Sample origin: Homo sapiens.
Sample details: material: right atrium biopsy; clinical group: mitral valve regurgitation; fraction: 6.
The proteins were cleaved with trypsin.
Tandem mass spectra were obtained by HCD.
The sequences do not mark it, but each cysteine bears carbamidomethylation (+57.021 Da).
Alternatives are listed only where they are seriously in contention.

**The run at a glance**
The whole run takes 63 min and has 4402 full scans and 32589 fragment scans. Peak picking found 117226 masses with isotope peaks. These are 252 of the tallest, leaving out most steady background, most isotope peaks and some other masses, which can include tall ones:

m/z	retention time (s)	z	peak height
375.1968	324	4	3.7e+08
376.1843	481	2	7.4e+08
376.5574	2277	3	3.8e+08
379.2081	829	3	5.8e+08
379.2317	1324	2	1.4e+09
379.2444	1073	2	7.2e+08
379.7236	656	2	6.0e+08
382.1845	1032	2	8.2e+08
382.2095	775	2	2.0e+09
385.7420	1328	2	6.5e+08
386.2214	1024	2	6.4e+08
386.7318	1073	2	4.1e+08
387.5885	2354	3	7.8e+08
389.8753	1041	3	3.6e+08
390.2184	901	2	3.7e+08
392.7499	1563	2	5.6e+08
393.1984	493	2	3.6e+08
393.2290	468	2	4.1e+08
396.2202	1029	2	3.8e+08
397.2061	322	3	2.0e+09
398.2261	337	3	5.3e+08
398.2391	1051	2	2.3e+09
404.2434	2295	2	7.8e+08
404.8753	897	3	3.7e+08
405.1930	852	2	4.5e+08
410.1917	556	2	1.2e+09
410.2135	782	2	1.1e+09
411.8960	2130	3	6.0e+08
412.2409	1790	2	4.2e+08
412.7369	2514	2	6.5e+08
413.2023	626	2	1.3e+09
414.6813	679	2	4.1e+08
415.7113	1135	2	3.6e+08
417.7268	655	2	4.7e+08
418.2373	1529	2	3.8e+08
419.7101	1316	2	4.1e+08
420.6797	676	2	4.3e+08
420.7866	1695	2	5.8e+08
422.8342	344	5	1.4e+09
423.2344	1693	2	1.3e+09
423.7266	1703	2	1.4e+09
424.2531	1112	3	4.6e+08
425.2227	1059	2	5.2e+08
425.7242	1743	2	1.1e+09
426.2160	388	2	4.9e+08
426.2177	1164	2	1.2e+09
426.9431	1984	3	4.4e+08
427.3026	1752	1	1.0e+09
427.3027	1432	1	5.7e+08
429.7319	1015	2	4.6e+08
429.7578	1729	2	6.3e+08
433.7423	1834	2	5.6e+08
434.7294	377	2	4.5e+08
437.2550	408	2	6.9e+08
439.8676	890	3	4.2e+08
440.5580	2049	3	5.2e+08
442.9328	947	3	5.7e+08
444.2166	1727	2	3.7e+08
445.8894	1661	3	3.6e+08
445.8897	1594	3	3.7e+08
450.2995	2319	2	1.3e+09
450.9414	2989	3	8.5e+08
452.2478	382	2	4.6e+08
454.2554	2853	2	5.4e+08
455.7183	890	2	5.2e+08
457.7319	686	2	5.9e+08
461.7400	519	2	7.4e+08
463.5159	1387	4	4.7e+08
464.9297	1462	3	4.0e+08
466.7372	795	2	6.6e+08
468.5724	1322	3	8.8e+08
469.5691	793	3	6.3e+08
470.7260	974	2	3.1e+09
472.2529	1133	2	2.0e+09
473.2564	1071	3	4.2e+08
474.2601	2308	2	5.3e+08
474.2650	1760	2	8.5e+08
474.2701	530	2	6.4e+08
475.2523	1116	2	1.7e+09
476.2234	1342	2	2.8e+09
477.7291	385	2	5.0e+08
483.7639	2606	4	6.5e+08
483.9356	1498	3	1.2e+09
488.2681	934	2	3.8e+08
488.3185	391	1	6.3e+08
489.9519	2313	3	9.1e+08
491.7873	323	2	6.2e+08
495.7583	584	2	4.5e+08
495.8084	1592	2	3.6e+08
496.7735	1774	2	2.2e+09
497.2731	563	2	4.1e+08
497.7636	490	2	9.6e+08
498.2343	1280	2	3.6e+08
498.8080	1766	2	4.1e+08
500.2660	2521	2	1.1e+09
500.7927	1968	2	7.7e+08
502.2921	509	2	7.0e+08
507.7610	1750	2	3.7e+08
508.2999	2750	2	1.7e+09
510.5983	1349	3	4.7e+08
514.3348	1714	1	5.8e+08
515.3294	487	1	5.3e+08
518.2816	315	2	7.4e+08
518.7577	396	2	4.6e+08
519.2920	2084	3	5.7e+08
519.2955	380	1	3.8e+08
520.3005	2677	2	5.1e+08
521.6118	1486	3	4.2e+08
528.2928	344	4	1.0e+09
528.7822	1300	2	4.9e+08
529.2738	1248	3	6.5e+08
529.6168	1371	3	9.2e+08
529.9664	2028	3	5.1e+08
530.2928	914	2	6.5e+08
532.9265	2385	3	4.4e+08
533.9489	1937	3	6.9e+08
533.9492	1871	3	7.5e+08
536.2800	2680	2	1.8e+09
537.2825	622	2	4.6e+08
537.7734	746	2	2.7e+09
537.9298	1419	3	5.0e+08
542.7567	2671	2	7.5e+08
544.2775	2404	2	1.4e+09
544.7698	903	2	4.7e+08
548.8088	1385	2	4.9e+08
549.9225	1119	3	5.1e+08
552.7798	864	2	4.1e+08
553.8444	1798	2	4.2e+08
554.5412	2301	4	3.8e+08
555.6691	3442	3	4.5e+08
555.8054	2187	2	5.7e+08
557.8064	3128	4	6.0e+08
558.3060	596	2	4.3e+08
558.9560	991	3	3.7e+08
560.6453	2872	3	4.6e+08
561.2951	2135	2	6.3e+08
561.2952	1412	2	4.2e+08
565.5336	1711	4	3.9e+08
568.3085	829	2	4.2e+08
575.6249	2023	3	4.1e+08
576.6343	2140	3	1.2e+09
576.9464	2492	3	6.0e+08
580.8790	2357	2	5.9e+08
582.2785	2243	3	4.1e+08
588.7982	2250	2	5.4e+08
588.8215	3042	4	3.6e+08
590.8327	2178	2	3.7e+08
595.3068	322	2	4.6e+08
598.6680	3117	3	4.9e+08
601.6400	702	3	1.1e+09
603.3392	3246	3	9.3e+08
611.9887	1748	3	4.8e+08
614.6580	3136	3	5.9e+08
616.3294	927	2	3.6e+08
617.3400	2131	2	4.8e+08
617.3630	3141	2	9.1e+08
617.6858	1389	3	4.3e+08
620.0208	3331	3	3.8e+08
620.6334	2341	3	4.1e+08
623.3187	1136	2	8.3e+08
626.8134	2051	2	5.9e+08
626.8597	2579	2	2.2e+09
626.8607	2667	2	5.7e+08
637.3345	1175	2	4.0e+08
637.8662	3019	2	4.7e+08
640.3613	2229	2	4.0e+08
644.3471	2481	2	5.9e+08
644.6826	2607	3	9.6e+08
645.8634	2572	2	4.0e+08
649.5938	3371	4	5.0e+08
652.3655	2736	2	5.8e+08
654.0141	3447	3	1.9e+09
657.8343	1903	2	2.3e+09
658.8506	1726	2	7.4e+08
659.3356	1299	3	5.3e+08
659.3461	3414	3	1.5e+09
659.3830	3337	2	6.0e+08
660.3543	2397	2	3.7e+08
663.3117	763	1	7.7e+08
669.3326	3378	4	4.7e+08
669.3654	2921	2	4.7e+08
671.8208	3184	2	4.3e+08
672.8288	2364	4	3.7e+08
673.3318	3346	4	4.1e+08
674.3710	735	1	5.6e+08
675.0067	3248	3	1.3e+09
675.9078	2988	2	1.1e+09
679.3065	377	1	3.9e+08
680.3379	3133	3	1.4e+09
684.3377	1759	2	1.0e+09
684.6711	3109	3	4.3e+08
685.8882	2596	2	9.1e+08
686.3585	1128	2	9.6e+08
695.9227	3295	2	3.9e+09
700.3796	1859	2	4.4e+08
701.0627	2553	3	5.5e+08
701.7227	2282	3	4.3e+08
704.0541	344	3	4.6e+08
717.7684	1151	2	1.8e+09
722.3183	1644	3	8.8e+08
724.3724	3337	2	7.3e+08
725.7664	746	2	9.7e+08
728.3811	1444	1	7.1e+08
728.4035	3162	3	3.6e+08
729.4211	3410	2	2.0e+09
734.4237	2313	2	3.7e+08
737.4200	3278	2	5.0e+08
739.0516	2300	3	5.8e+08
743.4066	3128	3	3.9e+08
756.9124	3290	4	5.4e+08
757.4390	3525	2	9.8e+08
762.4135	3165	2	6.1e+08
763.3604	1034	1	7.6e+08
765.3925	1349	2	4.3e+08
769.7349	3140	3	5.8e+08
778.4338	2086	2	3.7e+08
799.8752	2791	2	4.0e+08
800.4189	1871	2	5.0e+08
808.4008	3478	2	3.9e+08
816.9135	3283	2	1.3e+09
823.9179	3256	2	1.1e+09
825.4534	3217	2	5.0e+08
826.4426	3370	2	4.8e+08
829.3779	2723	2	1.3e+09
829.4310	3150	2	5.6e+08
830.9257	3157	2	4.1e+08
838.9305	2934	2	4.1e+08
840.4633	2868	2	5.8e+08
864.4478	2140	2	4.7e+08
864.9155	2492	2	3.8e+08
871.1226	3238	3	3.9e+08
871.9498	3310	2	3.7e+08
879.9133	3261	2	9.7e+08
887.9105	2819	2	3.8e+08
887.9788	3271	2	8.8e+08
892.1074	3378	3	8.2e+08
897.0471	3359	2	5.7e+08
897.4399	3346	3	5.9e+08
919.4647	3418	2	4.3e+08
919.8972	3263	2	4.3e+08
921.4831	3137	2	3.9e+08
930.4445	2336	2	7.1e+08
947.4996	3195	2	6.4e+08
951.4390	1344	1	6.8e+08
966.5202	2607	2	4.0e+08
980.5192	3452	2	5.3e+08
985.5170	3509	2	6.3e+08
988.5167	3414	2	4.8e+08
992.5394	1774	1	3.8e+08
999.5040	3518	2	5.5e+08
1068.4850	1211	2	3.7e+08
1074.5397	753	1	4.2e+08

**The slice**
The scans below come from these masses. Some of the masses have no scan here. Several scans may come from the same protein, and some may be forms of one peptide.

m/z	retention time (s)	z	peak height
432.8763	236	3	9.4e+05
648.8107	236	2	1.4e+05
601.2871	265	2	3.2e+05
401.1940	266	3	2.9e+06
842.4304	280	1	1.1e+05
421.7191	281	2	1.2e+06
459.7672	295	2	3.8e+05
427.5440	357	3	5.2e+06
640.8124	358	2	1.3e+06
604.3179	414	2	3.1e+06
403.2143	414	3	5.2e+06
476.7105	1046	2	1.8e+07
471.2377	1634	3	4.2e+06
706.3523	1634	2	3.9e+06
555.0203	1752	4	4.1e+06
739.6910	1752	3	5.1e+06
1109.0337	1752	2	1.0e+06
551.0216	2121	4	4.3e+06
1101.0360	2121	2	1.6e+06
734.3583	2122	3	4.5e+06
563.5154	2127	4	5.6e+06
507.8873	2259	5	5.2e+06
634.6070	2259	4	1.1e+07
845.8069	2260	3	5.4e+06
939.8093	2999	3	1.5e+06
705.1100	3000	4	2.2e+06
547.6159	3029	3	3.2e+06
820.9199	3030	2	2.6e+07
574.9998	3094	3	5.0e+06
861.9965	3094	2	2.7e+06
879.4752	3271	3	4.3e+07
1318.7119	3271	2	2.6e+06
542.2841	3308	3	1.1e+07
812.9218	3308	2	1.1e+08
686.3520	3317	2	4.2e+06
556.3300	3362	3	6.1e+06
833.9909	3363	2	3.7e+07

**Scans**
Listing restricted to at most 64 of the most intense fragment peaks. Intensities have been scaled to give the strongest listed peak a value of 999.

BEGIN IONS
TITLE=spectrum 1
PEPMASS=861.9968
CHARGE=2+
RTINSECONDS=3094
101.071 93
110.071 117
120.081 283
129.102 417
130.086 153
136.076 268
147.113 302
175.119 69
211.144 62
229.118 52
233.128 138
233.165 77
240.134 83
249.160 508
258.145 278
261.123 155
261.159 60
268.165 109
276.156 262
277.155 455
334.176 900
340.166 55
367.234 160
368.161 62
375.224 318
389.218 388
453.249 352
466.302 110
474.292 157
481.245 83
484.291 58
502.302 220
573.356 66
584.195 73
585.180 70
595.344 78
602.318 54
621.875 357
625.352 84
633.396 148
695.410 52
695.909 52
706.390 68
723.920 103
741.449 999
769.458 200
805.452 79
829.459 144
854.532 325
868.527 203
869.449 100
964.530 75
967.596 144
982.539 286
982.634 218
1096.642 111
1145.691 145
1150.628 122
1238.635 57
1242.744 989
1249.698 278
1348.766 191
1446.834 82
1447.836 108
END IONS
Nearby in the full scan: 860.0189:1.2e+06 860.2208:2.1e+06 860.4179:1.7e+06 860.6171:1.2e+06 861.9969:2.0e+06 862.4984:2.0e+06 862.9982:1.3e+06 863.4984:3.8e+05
Assignment: LYGFPYKIPAVVVEK
Confidence in the match: secure
From: Cytoplasmic dynein 1 light intermediate chain 1 (DYNC1LI1, Q9Y6G9)
Annotation: {"imm F": 120.081, "y1-H2O": 129.102, "y1-NH3": 130.086, "imm Y": 136.076, "y1": 147.113, "int. IP": 211.144, "int. VE": 229.118, "int. PY-CO": 233.128, "a2": 249.160, "y2-H2O": 258.145, "int. PY": 261.123, "int. PAV": 268.165, "y2": 276.156, "b2": 277.155, "b3": 334.176, "int. PAVV": 367.234, "int. YGF": 368.161, "y3": 375.224, "int. PYK": 389.218, "a4": 453.249, "int. PAVVV": 466.302, "y4": 474.292, "b4": 481.245, "int. PYKI": 502.302, "y5": 573.356, "int. PAVVVE": 595.344, "y11++": 621.875, "b11++": 625.352, "y12++": 695.410, "y12++ isotope": 695.909, "y13++": 723.920, "y7": 741.449, "y14++": 805.452, "y8": 854.532, "b7": 869.449, "b8-H2O": 964.530, "b8": 982.539, "y9": 982.634, "y10": 1145.691, "b10": 1150.628, "y11": 1242.744, "b11": 1249.698, "b12": 1348.766, "y13": 1446.834, "b13": 1447.836}

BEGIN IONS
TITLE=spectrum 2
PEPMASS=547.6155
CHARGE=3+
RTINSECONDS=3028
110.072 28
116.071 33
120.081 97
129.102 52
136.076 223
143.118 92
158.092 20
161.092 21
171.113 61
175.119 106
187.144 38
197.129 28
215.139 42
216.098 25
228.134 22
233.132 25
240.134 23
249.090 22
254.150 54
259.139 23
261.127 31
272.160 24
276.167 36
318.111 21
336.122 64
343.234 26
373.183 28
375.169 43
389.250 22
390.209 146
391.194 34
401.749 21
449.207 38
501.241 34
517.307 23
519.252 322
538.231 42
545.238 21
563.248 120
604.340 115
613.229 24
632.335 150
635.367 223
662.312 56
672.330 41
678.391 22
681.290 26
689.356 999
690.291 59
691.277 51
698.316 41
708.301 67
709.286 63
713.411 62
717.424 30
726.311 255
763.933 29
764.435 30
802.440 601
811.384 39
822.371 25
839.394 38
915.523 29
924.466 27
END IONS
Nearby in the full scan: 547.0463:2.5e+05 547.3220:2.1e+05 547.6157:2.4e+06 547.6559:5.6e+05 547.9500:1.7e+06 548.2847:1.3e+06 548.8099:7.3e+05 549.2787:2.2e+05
Assignment: STM(+15.99)INYLLGLENTR
Confidence in the match: secure
From: Sarcalumenin (SRL, Q86TD4)
Annotation: {"imm Y": 136.076, "int. LG-CO": 143.118, "y1-NH3": 158.092, "a2": 161.092, "int. LG": 171.113, "y1": 175.119, "int. NT": 216.098, "int. IN": 228.134, "int. M(+15.99)I-CO": 233.132, "int. TM(+15.99)": 249.090, "y2-NH3": 259.139, "int. M(+15.99)I": 261.127, "y2": 276.167, "b3-H2O": 318.111, "b3": 336.122, "y3-NH3": 373.183, "int. M(+15.99)IN": 375.169, "y3": 390.209, "b4": 449.207, "y4-H2O": 501.241, "y4": 519.252, "int. M(+15.99)INY": 538.231, "b5-H2O": 545.238, "b5": 563.248, "y5": 632.335, "b6-CH4SO": 662.312, "y6-NH3": 672.330, "y6": 689.356, "a6": 698.316, "b6-H2O": 708.301, "b6-NH3": 709.286, "b6": 726.311, "y7": 802.440, "b7-NH3": 822.371, "b7": 839.394, "y8": 915.523}

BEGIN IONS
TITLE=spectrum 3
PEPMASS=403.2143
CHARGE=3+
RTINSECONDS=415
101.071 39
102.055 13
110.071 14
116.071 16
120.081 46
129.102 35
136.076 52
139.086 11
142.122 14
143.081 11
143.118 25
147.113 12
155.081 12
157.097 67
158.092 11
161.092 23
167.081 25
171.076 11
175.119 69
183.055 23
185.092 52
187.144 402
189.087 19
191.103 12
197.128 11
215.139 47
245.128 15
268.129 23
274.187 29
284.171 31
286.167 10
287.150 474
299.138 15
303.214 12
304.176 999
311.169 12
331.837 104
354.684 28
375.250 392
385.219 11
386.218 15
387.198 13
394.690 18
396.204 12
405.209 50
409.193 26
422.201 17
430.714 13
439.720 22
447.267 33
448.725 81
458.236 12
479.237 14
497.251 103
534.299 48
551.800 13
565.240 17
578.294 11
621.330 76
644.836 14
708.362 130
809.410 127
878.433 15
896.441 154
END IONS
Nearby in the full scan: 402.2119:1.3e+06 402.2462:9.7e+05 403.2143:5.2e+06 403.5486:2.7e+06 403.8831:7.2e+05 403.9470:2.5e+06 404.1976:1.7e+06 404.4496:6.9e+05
Assignment: TLPSTSSSGSKR
Confidence in the match: secure
From: Nuclear factor 1 C-type (NFIC, P08651)
Annotation: {"y1-NH3": 158.092, "y1": 175.119, "a2": 187.144, "b2-H2O": 197.128, "b2": 215.139, "y2": 303.214, "y6++": 311.169, "y10+++": 331.837, "y7++": 354.684, "y8-H2O++": 396.204, "y8++": 405.209, "y9-H2O++": 439.720, "y4": 447.267, "y9++": 448.725, "y10++": 497.251, "y5": 534.299, "y6": 621.330, "y7": 708.362, "y8": 809.410, "y9-H2O": 878.433, "y9": 896.441}

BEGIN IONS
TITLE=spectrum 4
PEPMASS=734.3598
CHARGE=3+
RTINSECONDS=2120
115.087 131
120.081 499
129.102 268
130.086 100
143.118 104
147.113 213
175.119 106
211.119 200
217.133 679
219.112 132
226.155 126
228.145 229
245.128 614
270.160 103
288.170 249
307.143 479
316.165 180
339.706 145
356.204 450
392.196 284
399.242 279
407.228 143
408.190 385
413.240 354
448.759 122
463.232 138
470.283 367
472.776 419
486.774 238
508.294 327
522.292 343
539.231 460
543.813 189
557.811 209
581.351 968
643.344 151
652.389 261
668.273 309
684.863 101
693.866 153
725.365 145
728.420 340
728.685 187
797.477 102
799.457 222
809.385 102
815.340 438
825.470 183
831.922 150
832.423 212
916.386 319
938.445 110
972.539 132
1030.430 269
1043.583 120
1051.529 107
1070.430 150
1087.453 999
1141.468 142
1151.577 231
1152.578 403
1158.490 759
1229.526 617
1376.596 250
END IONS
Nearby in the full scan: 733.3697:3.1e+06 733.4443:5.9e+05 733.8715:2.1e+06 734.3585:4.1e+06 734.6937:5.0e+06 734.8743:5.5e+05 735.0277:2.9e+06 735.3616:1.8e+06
Assignment: ARQPKPFFAAGNTFEMTCK
Confidence in the match: secure
From: Prostaglandin F2 receptor negative regulator (PTGFRN, Q9P2B2)
Annotation: {"imm F": 120.081, "y1-H2O": 129.102, "y1-NH3": 130.086, "y1": 147.113, "b2-NH3": 211.119, "int. PF-CO": 217.133, "int. FA": 219.112, "int. PK": 226.155, "b2": 228.145, "int. PF": 245.128, "y2": 307.143, "b6++": 339.706, "b3": 356.204, "int. PFF": 392.196, "y3": 408.190, "b7++": 413.240, "int. PFFA": 463.232, "b8++": 486.774, "b9++": 522.292, "y4": 539.231, "b10++": 557.811, "b5": 581.351, "b12++": 643.344, "y5": 668.273, "b13-H2O++": 684.863, "b13++": 693.866, "p-NH3+++": 728.685, "a7": 797.477, "y6": 815.340, "b7": 825.470, "b15++": 831.922, "b15++ isotope": 832.423, "y7": 916.386, "b8": 972.539, "y8": 1030.430, "b9": 1043.583, "y9-NH3": 1070.430, "y9": 1087.453, "y10-NH3": 1141.468, "y10": 1158.490, "y11": 1229.526, "y12": 1376.596}

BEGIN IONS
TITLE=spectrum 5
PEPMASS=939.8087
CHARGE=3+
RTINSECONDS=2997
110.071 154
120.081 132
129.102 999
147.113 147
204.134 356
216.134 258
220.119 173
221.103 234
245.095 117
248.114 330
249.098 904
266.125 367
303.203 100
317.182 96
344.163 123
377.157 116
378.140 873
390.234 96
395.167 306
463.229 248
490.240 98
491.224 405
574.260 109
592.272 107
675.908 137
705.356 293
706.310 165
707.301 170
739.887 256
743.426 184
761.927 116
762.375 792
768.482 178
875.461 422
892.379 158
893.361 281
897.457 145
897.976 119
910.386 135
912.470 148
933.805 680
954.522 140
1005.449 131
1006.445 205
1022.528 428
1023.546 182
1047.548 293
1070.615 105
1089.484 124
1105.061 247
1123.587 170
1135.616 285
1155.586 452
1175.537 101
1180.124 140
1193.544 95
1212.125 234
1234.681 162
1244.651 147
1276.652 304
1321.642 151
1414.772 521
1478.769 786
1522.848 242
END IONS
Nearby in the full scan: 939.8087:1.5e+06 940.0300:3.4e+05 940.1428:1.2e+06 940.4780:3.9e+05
Assignment: QHEITDGEITSKPM(+15.99)VLFLGPW(+31.99)SVGK
Confidence in the match: probable
From: Sarcalumenin (SRL, Q86TD4)
Annotation: {"imm H": 110.071, "imm F": 120.081, "y1-H2O": 129.102, "y1": 147.113, "y2": 204.134, "int. SK": 216.134, "int. PM(+15.99)": 245.095, "b2-H2O": 248.114, "b2-NH3": 249.098, "b2": 266.125, "y3": 303.203, "int. TSK": 317.182, "int. PM(+15.99)V": 344.163, "b3-H2O": 377.157, "b3-NH3": 378.140, "y4": 390.234, "b3": 395.167, "b4-H2O": 490.240, "b4-NH3": 491.224, "b5-NH3": 592.272, "y6": 705.356, "b6-H2O": 706.310, "b6-NH3": 707.301, "y13++": 739.887, "y7": 762.375, "y8": 875.461, "b8-H2O": 892.379, "b8-NH3": 893.361, "y16++": 897.976, "b8": 910.386, "p-H2O+++": 933.805, "y17++": 954.522, "b9-NH3": 1006.445, "y9": 1022.528, "y19++": 1047.548, "y20++": 1105.061, "y21-CH4SO++": 1123.587, "y10": 1135.616, "y21++": 1155.586, "y22-CH4SO++": 1180.124, "b11-H2O": 1193.544, "y22++": 1212.125, "y11": 1234.681, "y23-CH4SO++": 1244.651, "y23++": 1276.652, "b12-H2O": 1321.642, "y13-CH4SO": 1414.772, "y13": 1478.769}

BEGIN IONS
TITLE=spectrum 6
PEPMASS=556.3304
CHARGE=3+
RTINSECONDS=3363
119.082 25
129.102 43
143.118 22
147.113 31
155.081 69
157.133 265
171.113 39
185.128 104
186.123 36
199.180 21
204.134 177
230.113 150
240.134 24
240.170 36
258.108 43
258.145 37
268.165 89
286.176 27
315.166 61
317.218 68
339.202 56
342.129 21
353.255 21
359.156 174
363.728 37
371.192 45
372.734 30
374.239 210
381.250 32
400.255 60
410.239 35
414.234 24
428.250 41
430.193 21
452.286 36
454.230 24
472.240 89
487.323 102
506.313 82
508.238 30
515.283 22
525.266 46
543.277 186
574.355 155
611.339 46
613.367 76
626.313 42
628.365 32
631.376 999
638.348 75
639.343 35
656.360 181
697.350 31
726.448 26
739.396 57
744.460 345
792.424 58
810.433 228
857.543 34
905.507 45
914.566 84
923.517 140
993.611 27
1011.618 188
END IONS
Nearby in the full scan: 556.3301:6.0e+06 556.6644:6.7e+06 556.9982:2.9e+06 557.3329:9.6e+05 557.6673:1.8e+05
Assignment: AITQELPGLLGSLGLGK
Confidence in the match: secure
From: Sarcalumenin (SRL, Q86TD4)
Annotation: {"y1-H2O": 129.102, "int. GL-CO": 143.118, "y1": 147.113, "int. PG": 155.081, "a2": 157.133, "int. GL": 171.113, "b2": 185.128, "y2-H2O": 186.123, "y2": 204.134, "int. TQ": 230.113, "int. LGS-H2O": 240.134, "int. QE": 258.108, "int. LGS": 258.145, "b3-H2O": 268.165, "b3": 286.176, "int. GSLG": 315.166, "y3": 317.218, "int. TQE": 359.156, "y8-H2O++": 363.728, "int. QEL": 371.192, "y8++": 372.734, "y4": 374.239, "int. LPGL": 381.250, "b4": 414.234, "int. ITQE": 472.240, "y5": 487.323, "y11++": 506.313, "a5": 515.283, "b5-H2O": 525.266, "b5": 543.277, "y6": 574.355, "y7-H2O": 613.367, "a6": 628.365, "y7": 631.376, "b6-H2O": 638.348, "b6": 656.360, "y8-H2O": 726.448, "y8": 744.460, "b8-H2O": 792.424, "b8": 810.433, "y9": 857.543, "b9-H2O": 905.507, "y10": 914.566, "b9": 923.517, "y11-H2O": 993.611, "y11": 1011.618}

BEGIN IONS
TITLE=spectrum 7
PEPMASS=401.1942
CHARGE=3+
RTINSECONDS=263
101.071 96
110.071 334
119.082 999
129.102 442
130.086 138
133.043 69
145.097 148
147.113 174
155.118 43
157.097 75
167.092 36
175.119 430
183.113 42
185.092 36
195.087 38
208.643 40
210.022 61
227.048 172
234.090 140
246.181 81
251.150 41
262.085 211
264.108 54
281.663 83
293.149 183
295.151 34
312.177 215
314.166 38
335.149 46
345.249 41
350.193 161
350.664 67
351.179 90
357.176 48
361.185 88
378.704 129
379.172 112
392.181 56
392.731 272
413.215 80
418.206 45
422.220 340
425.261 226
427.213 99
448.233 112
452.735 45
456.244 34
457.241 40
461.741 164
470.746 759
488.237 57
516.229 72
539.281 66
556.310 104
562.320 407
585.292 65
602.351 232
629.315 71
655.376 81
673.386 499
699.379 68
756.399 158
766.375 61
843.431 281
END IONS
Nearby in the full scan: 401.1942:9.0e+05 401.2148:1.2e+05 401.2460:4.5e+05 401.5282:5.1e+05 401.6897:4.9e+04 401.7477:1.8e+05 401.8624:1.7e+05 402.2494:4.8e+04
Assignment: TCPSGHHLHR
Confidence in the match: secure
From: Latent-transforming growth factor beta-binding protein 4 (LTBP4, Q8N2S1)
Annotation: {"imm H": 110.071, "imm C(cam)": 133.043, "int. PS-CO": 157.097, "int. GH-CO": 167.092, "y1": 175.119, "int. PS": 185.092, "int. GH": 195.087, "a2": 234.090, "int. HL": 251.150, "b2": 262.085, "y4++": 281.663, "y2-NH3": 295.151, "y2": 312.177, "y8+++": 314.166, "y5++": 350.193, "y6++": 378.704, "int. PSGH": 379.172, "y7-H2O++": 413.215, "y7++": 422.220, "y3": 425.261, "y8-H2O++": 461.741, "y8++": 470.746, "int. PSGHH": 516.229, "y4": 562.320, "int. PSGHHL": 629.315, "y5": 699.379, "y6": 756.399, "y7": 843.431}
Probably mixed in: KAGAEVVK (2+), giving y1 147.113, y2 246.181, y3 345.249, b5 457.241, b6 556.310, y6 602.351, b7 655.376, y7 673.386

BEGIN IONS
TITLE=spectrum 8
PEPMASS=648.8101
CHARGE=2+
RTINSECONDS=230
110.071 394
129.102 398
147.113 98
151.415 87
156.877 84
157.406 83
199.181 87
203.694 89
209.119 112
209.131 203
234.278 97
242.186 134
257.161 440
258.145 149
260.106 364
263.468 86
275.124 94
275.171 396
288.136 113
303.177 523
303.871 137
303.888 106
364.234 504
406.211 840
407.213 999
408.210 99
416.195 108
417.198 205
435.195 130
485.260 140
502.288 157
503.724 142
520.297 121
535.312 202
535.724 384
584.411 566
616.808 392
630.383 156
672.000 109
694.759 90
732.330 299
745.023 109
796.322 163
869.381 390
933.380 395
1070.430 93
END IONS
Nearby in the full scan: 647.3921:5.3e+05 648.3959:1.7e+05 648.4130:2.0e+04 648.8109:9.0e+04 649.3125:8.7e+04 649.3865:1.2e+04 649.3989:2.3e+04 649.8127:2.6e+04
Assignment: IIHHSGSM(+15.99)DQR
Confidence in the match: probable
From: 1-phosphatidylinositol 4,5-bisphosphate phosphodiesterase delta-1 (PLCD1, P51178)
Annotation: {"imm H": 110.071, "a2": 199.181, "y2": 303.177, "b3": 364.234, "y9-CH4SO++": 503.724, "y9++": 535.724, "p-CH4SO++": 616.808, "y7": 796.322, "y8-CH4SO": 869.381, "y8": 933.380, "y9": 1070.430}

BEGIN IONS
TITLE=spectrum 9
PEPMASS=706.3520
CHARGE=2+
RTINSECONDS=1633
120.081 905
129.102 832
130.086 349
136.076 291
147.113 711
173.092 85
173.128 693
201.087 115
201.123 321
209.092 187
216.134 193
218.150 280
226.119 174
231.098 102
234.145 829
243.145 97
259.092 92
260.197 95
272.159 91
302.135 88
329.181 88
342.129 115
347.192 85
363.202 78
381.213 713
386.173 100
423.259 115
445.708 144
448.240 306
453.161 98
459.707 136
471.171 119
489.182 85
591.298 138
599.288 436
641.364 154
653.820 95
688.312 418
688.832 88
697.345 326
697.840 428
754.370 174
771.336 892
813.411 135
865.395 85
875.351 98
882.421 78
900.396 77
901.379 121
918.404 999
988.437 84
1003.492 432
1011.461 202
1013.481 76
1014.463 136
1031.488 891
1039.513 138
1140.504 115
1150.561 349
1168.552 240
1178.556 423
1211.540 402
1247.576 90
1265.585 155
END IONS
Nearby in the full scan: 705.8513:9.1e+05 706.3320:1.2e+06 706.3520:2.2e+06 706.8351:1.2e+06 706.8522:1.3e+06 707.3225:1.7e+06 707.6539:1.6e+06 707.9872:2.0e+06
Assignment: QRAQDGDFIFSK
Confidence in the match: secure
From: Prostaglandin F2 receptor negative regulator (PTGFRN, Q9P2B2)
Annotation: {"imm F": 120.081, "y1-H2O": 129.102, "y1-NH3": 130.086, "y1": 147.113, "y2-H2O": 216.134, "y2": 234.145, "y3-H2O": 363.202, "y3": 381.213, "b7++": 386.173, "b8++": 459.707, "b5": 599.288, "y5": 641.364, "p-H2O++": 697.345, "p-NH3++": 697.840, "b7": 771.336, "y7": 813.411, "b8-H2O": 900.396, "b8-NH3": 901.379, "b8": 918.404, "a9": 1003.492, "b9-H2O": 1013.481, "b9-NH3": 1014.463, "b9": 1031.488, "a10": 1150.561, "b10": 1178.556, "b11-H2O": 1247.576, "b11": 1265.585}

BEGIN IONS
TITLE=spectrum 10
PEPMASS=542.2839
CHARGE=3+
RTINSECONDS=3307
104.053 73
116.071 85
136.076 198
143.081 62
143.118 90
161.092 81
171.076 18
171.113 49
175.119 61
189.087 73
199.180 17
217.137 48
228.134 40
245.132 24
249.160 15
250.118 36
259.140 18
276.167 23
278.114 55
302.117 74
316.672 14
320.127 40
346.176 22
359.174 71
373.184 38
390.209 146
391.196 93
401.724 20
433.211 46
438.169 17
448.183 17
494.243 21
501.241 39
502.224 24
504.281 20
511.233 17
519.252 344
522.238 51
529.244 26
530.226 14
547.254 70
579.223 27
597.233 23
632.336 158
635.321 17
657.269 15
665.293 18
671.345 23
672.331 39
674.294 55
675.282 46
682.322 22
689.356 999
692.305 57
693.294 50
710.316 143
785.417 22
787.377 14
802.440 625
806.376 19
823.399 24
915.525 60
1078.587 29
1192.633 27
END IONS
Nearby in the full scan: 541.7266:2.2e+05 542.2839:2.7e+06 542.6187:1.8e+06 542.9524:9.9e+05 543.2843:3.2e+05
Against scan 2, the neutral mass is about 15.99 Da lighter. Shared peaks include that scan's y1, y2, y3, y4, y5, y6, y7 and y8. Moved by the same mass: that scan's b3 to 320.127, b4 to 433.211, b5 to 547.254, b6 to 710.316, b7 to 823.399.
Assignment: STMINYLLGLENTR
Confidence in the match: secure
From: Sarcalumenin (SRL, Q86TD4)
Annotation: {"imm M": 104.053, "imm Y": 136.076, "int. LG-CO": 143.118, "a2": 161.092, "b2-H2O": 171.076, "int. LG": 171.113, "y1": 175.119, "b2": 189.087, "int. MI-CO": 217.137, "int. IN": 228.134, "int. MI": 245.132, "int. NY-CO": 250.118, "y2-NH3": 259.140, "y2": 276.167, "int. NY": 278.114, "b3-H2O": 302.117, "y5++": 316.672, "b3": 320.127, "int. TMI": 346.176, "int. MIN": 359.174, "y3-NH3": 373.184, "y3": 390.209, "int. INY": 391.196, "y7++": 401.724, "b4": 433.211, "y4-H2O": 501.241, "y4-NH3": 502.224, "int. INYL": 504.281, "y4": 519.252, "int. MINY": 522.238, "b5-H2O": 529.244, "b5-NH3": 530.226, "b5": 547.254, "y5": 632.336, "y6-H2O": 671.345, "y6-NH3": 672.331, "a6": 682.322, "y6": 689.356, "b6-H2O": 692.305, "b6-NH3": 693.294, "b6": 710.316, "y7-NH3": 785.417, "y7": 802.440, "b7-NH3": 806.376, "b7": 823.399, "y8": 915.525, "y9": 1078.587, "y10": 1192.633}

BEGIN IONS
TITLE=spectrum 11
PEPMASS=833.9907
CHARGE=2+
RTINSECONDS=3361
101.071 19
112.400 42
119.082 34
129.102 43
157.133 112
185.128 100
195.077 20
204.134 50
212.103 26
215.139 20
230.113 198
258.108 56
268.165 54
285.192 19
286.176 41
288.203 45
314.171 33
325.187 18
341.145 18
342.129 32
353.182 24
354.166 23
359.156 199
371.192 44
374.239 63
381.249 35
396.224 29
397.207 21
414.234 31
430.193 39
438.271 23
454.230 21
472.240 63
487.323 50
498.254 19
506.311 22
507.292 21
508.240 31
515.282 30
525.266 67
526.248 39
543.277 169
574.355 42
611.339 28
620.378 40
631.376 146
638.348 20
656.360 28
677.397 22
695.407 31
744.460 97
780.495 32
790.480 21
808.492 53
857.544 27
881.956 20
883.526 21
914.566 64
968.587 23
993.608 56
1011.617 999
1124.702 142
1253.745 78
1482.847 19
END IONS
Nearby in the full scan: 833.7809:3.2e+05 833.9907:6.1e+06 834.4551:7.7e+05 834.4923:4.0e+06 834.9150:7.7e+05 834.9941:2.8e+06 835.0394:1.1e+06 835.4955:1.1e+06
Same neutral mass as scan 6, at another charge and at about the same time. The peaks in common include scan 6's y5, y6, y7, y8, y9, y10, y11 and y11++.
Assignment: AITQELPGLLGSLGLGK
Confidence in the match: secure
From: Sarcalumenin (SRL, Q86TD4)
Annotation: {"imm Q": 101.071, "y1-H2O": 129.102, "a2": 157.133, "b2": 185.128, "y2": 204.134, "int. TQ-H2O": 212.103, "int. IT": 215.139, "int. TQ": 230.113, "int. QE": 258.108, "b3-H2O": 268.165, "b3": 286.176, "int. TQE-H2O": 341.145, "int. QEL-H2O": 353.182, "int. TQE": 359.156, "int. QEL": 371.192, "y4": 374.239, "int. LPGL": 381.249, "b4-H2O": 396.224, "b4-NH3": 397.207, "b4": 414.234, "int. PGLLG": 438.271, "int. ITQE": 472.240, "y5": 487.323, "y11++": 506.311, "a5": 515.282, "b5-H2O": 525.266, "b5-NH3": 526.248, "b5": 543.277, "y6": 574.355, "y7": 631.376, "b6-H2O": 638.348, "b6": 656.360, "y8": 744.460, "y9": 857.544, "y10": 914.566, "y11-H2O": 993.608, "y11": 1011.617, "y12": 1124.702, "y13": 1253.745, "y15": 1482.847}

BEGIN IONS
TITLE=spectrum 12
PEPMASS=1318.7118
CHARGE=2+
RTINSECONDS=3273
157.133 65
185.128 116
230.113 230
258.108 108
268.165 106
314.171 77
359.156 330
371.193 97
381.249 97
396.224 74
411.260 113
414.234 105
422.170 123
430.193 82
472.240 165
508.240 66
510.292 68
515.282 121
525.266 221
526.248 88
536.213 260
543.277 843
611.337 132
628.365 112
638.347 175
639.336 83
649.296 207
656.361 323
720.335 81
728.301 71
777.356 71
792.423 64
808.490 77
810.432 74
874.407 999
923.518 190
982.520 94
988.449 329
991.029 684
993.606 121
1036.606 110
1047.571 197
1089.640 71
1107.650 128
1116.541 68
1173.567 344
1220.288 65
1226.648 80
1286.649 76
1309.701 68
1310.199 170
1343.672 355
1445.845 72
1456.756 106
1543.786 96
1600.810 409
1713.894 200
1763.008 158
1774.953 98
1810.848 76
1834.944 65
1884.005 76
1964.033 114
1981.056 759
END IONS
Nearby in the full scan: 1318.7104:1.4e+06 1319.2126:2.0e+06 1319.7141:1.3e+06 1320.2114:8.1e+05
Against scan 6, this peptide measures about 969.44 Da heavier. The peaks in common include scan 6's b2, b4, b5, b6, b8 and b9. Shifted by that mass: that scan's y1 to 1116.541 (y10 here), y2 to 1173.567 (y11 here), y3 to 1286.649 (y12 here), y4 to 1343.672 (y13 here), y5 to 1456.756 (y14 here).
Assignment: AITQELPGLLGSLGLGKNPGALNCDK
Confidence in the match: secure
From: Sarcalumenin (SRL, Q86TD4)
Annotation: {"a2": 157.133, "b2": 185.128, "int. TQ": 230.113, "int. QE": 258.108, "b3-H2O": 268.165, "int. TQE": 359.156, "int. QEL": 371.193, "int. LPGL": 381.249, "b4-H2O": 396.224, "b4": 414.234, "y3": 422.170, "int. ITQE": 472.240, "a5": 515.282, "b5-H2O": 525.266, "b5-NH3": 526.248, "y4": 536.213, "b5": 543.277, "a6": 628.365, "b6-H2O": 638.347, "b6-NH3": 639.336, "y5": 649.296, "b6": 656.361, "y6": 720.335, "y7": 777.356, "b8-H2O": 792.423, "b8": 810.432, "y8": 874.407, "b9": 923.518, "y20-NH3++": 982.520, "y9": 988.449, "y20++": 991.029, "b10": 1036.606, "y21++": 1047.571, "y10": 1116.541, "y11": 1173.567, "y24++": 1226.648, "y12": 1286.649, "p-H2O++": 1309.701, "p-NH3++": 1310.199, "y13": 1343.672, "b15-H2O": 1445.845, "y14": 1456.756, "y15": 1543.786, "y16": 1600.810, "y17": 1713.894, "b18": 1763.008, "y19": 1884.005, "y20-NH3": 1964.033, "y20": 1981.056}

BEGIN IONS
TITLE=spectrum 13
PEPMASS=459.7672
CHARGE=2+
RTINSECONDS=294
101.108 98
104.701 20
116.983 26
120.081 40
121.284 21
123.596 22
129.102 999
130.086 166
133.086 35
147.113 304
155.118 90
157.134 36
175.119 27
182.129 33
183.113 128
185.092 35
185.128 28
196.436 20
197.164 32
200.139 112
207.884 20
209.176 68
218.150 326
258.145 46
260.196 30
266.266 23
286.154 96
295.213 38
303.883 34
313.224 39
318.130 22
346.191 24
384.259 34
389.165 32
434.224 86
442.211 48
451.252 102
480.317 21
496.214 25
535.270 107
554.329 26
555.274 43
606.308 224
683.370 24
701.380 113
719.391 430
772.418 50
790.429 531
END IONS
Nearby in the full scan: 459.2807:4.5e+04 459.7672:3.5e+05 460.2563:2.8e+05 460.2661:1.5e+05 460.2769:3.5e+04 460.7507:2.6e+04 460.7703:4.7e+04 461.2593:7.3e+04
Assignment: KALATSEAK
Confidence in the match: secure
From: ARF GTPase-activating protein GIT1 (GIT1, Q9Y2X7)
Annotation: {"a1": 101.108, "y1-H2O": 129.102, "y1-NH3": 130.086, "y1": 147.113, "int. AL-CO": 157.134, "b2-H2O": 182.129, "b2-NH3": 183.113, "int. AL": 185.128, "b2": 200.139, "y2": 218.150, "b3-H2O": 295.213, "b3": 313.224, "int. TSE": 318.130, "b4": 384.259, "int. ATSE": 389.165, "y4": 434.224, "p-NH3++": 451.252, "y5": 535.270, "b6-H2O": 554.329, "y6": 606.308, "b7-H2O": 683.370, "b7": 701.380, "y7": 719.391, "b8": 772.418, "y8": 790.429}

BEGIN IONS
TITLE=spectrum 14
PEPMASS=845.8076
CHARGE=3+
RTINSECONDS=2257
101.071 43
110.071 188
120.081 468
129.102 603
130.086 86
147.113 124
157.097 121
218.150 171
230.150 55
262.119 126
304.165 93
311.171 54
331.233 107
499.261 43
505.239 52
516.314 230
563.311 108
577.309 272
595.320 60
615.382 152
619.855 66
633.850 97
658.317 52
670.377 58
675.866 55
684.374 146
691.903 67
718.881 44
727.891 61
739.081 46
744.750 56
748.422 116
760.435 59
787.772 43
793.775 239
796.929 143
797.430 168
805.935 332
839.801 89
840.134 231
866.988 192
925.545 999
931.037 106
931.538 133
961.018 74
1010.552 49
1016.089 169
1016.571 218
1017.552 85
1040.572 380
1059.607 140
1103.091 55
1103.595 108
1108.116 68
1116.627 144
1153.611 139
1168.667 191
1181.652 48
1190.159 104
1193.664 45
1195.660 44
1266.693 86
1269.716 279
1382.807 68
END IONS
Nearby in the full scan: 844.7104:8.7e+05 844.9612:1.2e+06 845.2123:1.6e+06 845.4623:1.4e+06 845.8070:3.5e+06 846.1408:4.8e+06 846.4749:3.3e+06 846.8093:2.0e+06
Assignment: GVFNSGLKGGVHLTKDPNVVGQLAK
Confidence in the match: secure
From: Succinate--CoA ligase [GDP-forming] subunit beta, mitochondrial (SUCLG2, Q96I99)
Annotation: {"imm Q": 101.071, "imm H": 110.071, "imm F": 120.081, "a2": 129.102, "y1-NH3": 130.086, "y1": 147.113, "b2": 157.097, "y2": 218.150, "y4++": 230.150, "int. FN": 262.119, "b3": 304.165, "int. PNV": 311.171, "y3": 331.233, "b5": 505.239, "y5": 516.314, "b12++": 577.309, "int. PNVVGQ": 595.320, "y6": 615.382, "b13++": 633.850, "b7-NH3": 658.317, "b14-NH3++": 675.866, "b14++": 684.374, "y13++": 691.903, "y22+++": 744.750, "b15++": 748.422, "y14++": 760.435, "y23+++": 793.775, "b16-H2O++": 796.929, "b16-H2O++ isotope": 797.430, "b16++": 805.935, "p-H2O+++": 839.801, "p-NH3+++": 840.134, "y17++": 866.988, "y9": 925.545, "y18++": 931.037, "y18++ isotope": 931.538, "b19++": 961.018, "b20++": 1010.552, "y20++": 1016.089, "y10": 1040.572, "y21++": 1059.607, "b22++": 1103.091, "b22++ isotope": 1103.595, "y22-NH3++": 1108.116, "y22++": 1116.627, "b12": 1153.611, "y11": 1168.667, "y23-NH3++": 1181.652, "y23++": 1190.159, "b13": 1266.693, "y12": 1269.716, "y13": 1382.807}

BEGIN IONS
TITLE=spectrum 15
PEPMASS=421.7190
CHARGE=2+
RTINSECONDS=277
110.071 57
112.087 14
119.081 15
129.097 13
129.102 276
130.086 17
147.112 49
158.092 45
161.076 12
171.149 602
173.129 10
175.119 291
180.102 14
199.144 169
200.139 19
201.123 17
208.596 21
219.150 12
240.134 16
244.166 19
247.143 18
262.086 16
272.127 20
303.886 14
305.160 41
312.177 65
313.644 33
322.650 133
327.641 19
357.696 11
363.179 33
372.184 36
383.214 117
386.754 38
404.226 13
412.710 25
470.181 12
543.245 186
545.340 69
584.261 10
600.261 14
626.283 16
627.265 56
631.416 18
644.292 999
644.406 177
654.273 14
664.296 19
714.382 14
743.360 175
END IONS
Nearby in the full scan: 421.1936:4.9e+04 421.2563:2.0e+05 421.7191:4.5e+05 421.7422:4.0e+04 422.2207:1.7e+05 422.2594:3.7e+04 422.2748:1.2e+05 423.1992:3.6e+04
Assignment: VVTCAHR
Confidence in the match: secure
From: Integrin alpha-6 (ITGA6, P23229)
Annotation: {"imm H": 110.071, "imm R-NH3": 112.087, "y1-NH3": 158.092, "a2": 171.149, "int. VT-CO": 173.129, "y1": 175.119, "b2": 199.144, "int. VT": 201.123, "int. TC": 262.086, "y4++": 272.127, "y2": 312.177, "y5-H2O++": 313.644, "y5++": 322.650, "y6-H2O++": 363.179, "y6++": 372.184, "y3": 383.214, "p-H2O++": 412.710, "int. TCAH": 470.181, "y4": 543.245, "y5-H2O": 626.283, "y5-NH3": 627.265, "y5": 644.292, "y6": 743.360}

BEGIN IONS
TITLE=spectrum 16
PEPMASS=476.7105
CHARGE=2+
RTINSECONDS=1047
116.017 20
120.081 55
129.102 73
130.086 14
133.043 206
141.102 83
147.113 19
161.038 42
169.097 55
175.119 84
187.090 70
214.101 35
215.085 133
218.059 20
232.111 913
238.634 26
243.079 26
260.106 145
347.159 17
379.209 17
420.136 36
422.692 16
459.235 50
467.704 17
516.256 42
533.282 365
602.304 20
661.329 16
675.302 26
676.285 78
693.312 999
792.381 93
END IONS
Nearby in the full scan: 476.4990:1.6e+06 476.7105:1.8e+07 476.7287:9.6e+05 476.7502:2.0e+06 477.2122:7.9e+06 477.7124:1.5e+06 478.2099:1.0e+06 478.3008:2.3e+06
Assignment: CVCGPGFR
Confidence in the match: secure
From: Latent-transforming growth factor beta-binding protein 4 (LTBP4, Q8N2S1)
Annotation: {"imm F": 120.081, "a1": 133.043, "y1": 175.119, "int. CG": 218.059, "a2": 232.111, "y4++": 238.634, "b2": 260.106, "y6++": 347.159, "y3": 379.209, "b3": 420.136, "y4-NH3": 459.235, "p-H2O++": 467.704, "y5-NH3": 516.256, "y5": 533.282, "y6-NH3": 676.285, "y6": 693.312, "y7": 792.381}

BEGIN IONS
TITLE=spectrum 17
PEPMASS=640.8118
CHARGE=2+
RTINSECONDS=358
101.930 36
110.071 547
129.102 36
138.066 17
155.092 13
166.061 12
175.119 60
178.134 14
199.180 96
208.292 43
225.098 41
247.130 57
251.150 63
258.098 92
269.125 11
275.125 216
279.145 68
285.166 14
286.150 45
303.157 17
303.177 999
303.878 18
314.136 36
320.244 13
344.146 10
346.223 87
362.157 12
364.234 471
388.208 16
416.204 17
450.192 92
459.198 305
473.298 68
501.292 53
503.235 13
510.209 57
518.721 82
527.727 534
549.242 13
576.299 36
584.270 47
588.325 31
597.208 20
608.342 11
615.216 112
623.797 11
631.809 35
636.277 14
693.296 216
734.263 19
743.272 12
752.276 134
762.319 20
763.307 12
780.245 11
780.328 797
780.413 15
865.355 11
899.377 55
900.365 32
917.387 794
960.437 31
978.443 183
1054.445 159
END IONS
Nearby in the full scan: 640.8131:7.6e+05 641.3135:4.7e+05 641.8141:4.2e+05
Relative to scan 8, this peptide measures about 16.00 Da lighter. The peaks in common include that scan's b3 and y2. Shifted by that mass, divided by the ion's charge: scan 8's y7 to 780.328, y8 to 917.387, y9 to 1054.445, y9++ to 527.727.
Assignment: IIHHSGSMDQR
Confidence in the match: secure
From: 1-phosphatidylinositol 4,5-bisphosphate phosphodiesterase delta-1 (PLCD1, P51178)
Annotation: {"imm H": 110.071, "y1": 175.119, "a2": 199.180, "int. HS": 225.098, "int. HH-CO": 247.130, "int. IH": 251.150, "int. HH": 275.125, "y2-H2O": 285.166, "y2-NH3": 286.150, "y2": 303.177, "int. HHS-H2O": 344.146, "b3-H2O": 346.223, "int. HHS": 362.157, "b3": 364.234, "int. IHH": 388.208, "y8-H2O++": 450.192, "y8++": 459.198, "a4": 473.298, "b4": 501.292, "y9-H2O++": 518.721, "y9++": 527.727, "y4": 549.242, "y10++": 584.270, "b5": 588.325, "p-H2O++": 631.809, "y5": 636.277, "y6": 693.296, "y7-H2O": 762.319, "y7-NH3": 763.307, "y7": 780.328, "y8-H2O": 899.377, "y8-NH3": 900.365, "y8": 917.387, "b9-H2O": 960.437, "b9": 978.443, "y9": 1054.445}

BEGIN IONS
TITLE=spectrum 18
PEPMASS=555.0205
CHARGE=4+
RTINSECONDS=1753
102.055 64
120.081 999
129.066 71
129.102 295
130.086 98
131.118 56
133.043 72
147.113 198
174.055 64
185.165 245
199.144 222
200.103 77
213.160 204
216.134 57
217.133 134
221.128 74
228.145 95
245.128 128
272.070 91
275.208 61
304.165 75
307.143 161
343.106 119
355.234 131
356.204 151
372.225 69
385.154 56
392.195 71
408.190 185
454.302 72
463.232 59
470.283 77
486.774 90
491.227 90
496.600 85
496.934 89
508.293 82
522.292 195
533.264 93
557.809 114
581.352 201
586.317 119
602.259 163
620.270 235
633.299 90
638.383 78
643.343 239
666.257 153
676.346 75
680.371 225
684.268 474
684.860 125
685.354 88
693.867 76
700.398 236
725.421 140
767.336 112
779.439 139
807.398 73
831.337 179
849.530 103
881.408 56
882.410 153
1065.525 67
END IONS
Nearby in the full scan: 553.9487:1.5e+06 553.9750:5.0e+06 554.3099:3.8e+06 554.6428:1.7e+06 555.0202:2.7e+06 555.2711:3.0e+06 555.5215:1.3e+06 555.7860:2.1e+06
Against scan 4, the neutral mass is about 16.00 Da heavier. Shared peaks include that scan's b8++, b9++, b10++, b12++, b13++, y1, y2 and y3. Moved by the same mass: that scan's y5 to 684.268, y6 to 831.337.
Assignment: ARQPKPFFAAGNTFEM(+15.99)TCK
Confidence in the match: secure
From: Prostaglandin F2 receptor negative regulator (PTGFRN, Q9P2B2)
Annotation: {"imm E": 102.055, "imm F": 120.081, "int. AG": 129.066, "y1-H2O": 129.102, "y1-NH3": 130.086, "imm C(cam)": 133.043, "y1": 147.113, "int. AAG": 200.103, "int. PF-CO": 217.133, "b2": 228.145, "int. PF": 245.128, "y2": 307.143, "b3": 356.204, "int. PFF": 392.195, "y3": 408.190, "int. PFFA": 463.232, "b8++": 486.774, "y4-CH4SO": 491.227, "b9++": 522.292, "b10++": 557.809, "b5": 581.352, "b11++": 586.317, "y5-CH4SO": 620.270, "b12++": 643.343, "y5-H2O": 666.257, "y5": 684.268, "b13-H2O++": 684.860, "b13-NH3++": 685.354, "b13++": 693.867, "y6-CH4SO": 767.336, "y6": 831.337}

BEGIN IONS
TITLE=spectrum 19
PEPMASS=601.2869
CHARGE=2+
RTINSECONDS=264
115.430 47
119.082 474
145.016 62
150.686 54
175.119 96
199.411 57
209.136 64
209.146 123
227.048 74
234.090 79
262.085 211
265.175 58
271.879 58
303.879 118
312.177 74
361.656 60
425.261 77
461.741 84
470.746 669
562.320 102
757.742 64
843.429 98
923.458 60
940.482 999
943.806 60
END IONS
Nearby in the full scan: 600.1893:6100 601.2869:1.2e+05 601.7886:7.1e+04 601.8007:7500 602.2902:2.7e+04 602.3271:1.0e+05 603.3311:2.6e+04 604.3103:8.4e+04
Same neutral mass as scan 7, in a different charge state and at about the same time. Recurring here: that scan's b2, y1, y2, y3, y4, y7 and y8++.
Assignment: TCPSGHHLHR
Confidence in the match: secure
From: Latent-transforming growth factor beta-binding protein 4 (LTBP4, Q8N2S1)
Annotation: {"y1": 175.119, "a2": 234.090, "b2": 262.085, "y2": 312.177, "y3": 425.261, "y8-H2O++": 461.741, "y8++": 470.746, "y4": 562.320, "y7": 843.429, "y8-NH3": 923.458, "y8": 940.482}

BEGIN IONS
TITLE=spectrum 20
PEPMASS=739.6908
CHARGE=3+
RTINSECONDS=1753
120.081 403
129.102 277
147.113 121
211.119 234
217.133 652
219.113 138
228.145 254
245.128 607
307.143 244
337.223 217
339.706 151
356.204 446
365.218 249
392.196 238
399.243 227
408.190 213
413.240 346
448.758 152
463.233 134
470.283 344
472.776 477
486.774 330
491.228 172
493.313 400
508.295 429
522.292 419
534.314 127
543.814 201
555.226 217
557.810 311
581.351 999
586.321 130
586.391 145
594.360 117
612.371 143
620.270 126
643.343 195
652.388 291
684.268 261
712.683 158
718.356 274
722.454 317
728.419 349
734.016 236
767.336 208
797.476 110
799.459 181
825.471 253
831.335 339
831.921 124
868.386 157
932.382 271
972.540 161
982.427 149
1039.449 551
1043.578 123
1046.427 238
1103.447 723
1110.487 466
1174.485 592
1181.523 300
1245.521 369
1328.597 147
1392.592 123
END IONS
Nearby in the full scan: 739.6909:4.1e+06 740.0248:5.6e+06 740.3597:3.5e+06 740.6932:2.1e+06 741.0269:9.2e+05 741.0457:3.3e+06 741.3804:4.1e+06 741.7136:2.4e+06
Same neutral mass as scan 18, at another charge and at about the same time. The peaks in common include scan 18's b10++, b11++, b12++, y1, y2, y3, y5 and y6.
Assignment: ARQPKPFFAAGNTFEM(+15.99)TCK
Confidence in the match: secure
From: Prostaglandin F2 receptor negative regulator (PTGFRN, Q9P2B2)
Annotation: {"imm F": 120.081, "y1-H2O": 129.102, "y1": 147.113, "b2-NH3": 211.119, "int. PF-CO": 217.133, "int. FA": 219.113, "b2": 228.145, "int. PF": 245.128, "y2": 307.143, "b6++": 339.706, "b3": 356.204, "int. PFF": 392.196, "y3": 408.190, "b7++": 413.240, "int. PFFA": 463.233, "b8++": 486.774, "y4-CH4SO": 491.228, "b9++": 522.292, "y4": 555.226, "b10++": 557.810, "b5": 581.351, "b11++": 586.321, "y5-CH4SO": 620.270, "b12++": 643.343, "y5": 684.268, "p-CH4SO+++": 718.356, "p-NH3+++": 734.016, "y6-CH4SO": 767.336, "a7": 797.476, "b7": 825.471, "y6": 831.335, "b15++": 831.921, "y7-CH4SO": 868.386, "y7": 932.382, "b8": 972.540, "y8-CH4SO": 982.427, "y9-CH4SO": 1039.449, "b9": 1043.578, "y8": 1046.427, "y9": 1103.447, "y10-CH4SO": 1110.487, "y10": 1174.485, "y11-CH4SO": 1181.523, "y11": 1245.521, "y12-CH4SO": 1328.597, "y12": 1392.592}

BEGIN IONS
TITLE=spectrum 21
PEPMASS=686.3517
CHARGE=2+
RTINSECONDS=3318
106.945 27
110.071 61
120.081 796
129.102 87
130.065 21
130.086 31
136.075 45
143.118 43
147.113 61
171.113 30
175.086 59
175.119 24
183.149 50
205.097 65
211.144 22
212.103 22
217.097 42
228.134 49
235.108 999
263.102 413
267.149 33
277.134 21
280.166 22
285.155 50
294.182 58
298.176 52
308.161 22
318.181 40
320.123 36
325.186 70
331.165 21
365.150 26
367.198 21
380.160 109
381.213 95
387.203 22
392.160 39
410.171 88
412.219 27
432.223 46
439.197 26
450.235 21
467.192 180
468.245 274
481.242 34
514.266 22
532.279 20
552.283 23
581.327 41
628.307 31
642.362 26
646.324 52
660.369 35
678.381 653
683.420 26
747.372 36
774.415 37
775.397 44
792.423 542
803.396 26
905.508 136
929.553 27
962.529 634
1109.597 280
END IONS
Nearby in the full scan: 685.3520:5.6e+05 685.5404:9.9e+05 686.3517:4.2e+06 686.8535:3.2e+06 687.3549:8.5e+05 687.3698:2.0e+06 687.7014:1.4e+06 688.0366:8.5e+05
Assignment: DFFGINPISSFK
Confidence in the match: secure
From: Sarcalumenin (SRL, Q86TD4)
Annotation: {"imm F": 120.081, "y1-H2O": 129.102, "y1-NH3": 130.086, "int. GI-CO": 143.118, "y1": 147.113, "int. GI": 171.113, "int. PI-CO": 183.149, "int. FG": 205.097, "int. PI": 211.144, "int. NP": 212.103, "int. IN": 228.134, "a2": 235.108, "b2": 263.102, "int. PIS-H2O": 280.166, "int. GIN": 285.155, "y2": 294.182, "int. PIS": 298.176, "int. FGI": 318.181, "int. INP": 325.186, "y3": 381.213, "b3-H2O": 392.160, "b3": 410.171, "int. NPIS": 412.219, "int. FGIN": 432.223, "a4": 439.197, "y4-H2O": 450.235, "b4": 467.192, "y4": 468.245, "int. PISSF": 532.279, "y5": 581.327, "y6-H2O": 660.369, "y6": 678.381, "y7-H2O": 774.415, "y7-NH3": 775.397, "y7": 792.423, "y8": 905.508, "y9": 962.529, "y10": 1109.597}

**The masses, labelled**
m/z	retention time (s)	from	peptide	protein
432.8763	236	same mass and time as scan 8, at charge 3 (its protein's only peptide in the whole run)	IIHHSGSM(+15.99)DQR	PLCD1 (rests on one peptide)
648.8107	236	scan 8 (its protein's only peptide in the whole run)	IIHHSGSM(+15.99)DQR	PLCD1 (rests on one peptide)
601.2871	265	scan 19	TCPSGHHLHR	LTBP4
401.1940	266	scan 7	TCPSGHHLHR	LTBP4
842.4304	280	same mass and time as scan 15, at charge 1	VVTCAHR	ITGA6
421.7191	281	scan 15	VVTCAHR	ITGA6
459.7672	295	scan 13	KALATSEAK	GIT1
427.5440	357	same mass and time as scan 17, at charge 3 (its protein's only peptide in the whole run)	IIHHSGSMDQR	PLCD1 (rests on one peptide)
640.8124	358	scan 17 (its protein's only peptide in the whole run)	IIHHSGSMDQR	PLCD1 (rests on one peptide)
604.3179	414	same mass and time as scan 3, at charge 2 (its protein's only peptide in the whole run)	TLPSTSSSGSKR	NFIC (rests on one peptide)
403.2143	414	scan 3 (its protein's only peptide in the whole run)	TLPSTSSSGSKR	NFIC (rests on one peptide)
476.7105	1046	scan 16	CVCGPGFR	LTBP4
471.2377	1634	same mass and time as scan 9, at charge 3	QRAQDGDFIFSK	PTGFRN
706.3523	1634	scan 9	QRAQDGDFIFSK	PTGFRN
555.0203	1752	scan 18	ARQPKPFFAAGNTFEM(+15.99)TCK	PTGFRN
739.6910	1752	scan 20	ARQPKPFFAAGNTFEM(+15.99)TCK	PTGFRN
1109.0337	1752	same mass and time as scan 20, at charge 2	ARQPKPFFAAGNTFEM(+15.99)TCK	PTGFRN
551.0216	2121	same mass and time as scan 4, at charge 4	ARQPKPFFAAGNTFEMTCK	PTGFRN
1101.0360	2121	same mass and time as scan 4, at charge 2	ARQPKPFFAAGNTFEMTCK	PTGFRN
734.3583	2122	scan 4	ARQPKPFFAAGNTFEMTCK	PTGFRN
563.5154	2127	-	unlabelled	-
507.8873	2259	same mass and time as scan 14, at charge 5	GVFNSGLKGGVHLTKDPNVVGQLAK	SUCLG2
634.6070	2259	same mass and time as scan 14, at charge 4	GVFNSGLKGGVHLTKDPNVVGQLAK	SUCLG2
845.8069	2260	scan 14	GVFNSGLKGGVHLTKDPNVVGQLAK	SUCLG2
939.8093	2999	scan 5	QHEITDGEITSKPM(+15.99)VLFLGPW(+31.99)SVGK	SRL
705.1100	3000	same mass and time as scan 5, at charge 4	QHEITDGEITSKPM(+15.99)VLFLGPW(+31.99)SVGK	SRL
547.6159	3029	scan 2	STM(+15.99)INYLLGLENTR	SRL
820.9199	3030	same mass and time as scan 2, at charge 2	STM(+15.99)INYLLGLENTR	SRL
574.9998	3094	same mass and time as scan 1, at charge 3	LYGFPYKIPAVVVEK	DYNC1LI1
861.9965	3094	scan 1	LYGFPYKIPAVVVEK	DYNC1LI1
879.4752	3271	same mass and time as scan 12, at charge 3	AITQELPGLLGSLGLGKNPGALNCDK	SRL
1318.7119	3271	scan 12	AITQELPGLLGSLGLGKNPGALNCDK	SRL
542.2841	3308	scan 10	STMINYLLGLENTR	SRL
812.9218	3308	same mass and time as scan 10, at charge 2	STMINYLLGLENTR	SRL
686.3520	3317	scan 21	DFFGINPISSFK	SRL
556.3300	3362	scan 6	AITQELPGLLGSLGLGK	SRL
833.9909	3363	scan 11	AITQELPGLLGSLGLGK	SRL

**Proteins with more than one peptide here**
- Scans 2, 5, 6, 10, 11, 12 and 21: 5 peptides of Sarcalumenin (SRL, Q86TD4). These scans cover residues 82-120, 403-414 and 434-459 of its 473 residues.
- Scans 4, 9, 18 and 20: 2 peptides of Prostaglandin F2 receptor negative regulator (PTGFRN, Q9P2B2). These scans cover residues 481-492 and 554-572 of its 879 residues.
- Scans 7, 16 and 19: 2 peptides of Latent-transforming growth factor beta-binding protein 4 (LTBP4, Q8N2S1). These scans cover residues 612-619 and 820-829 of its 1624 residues.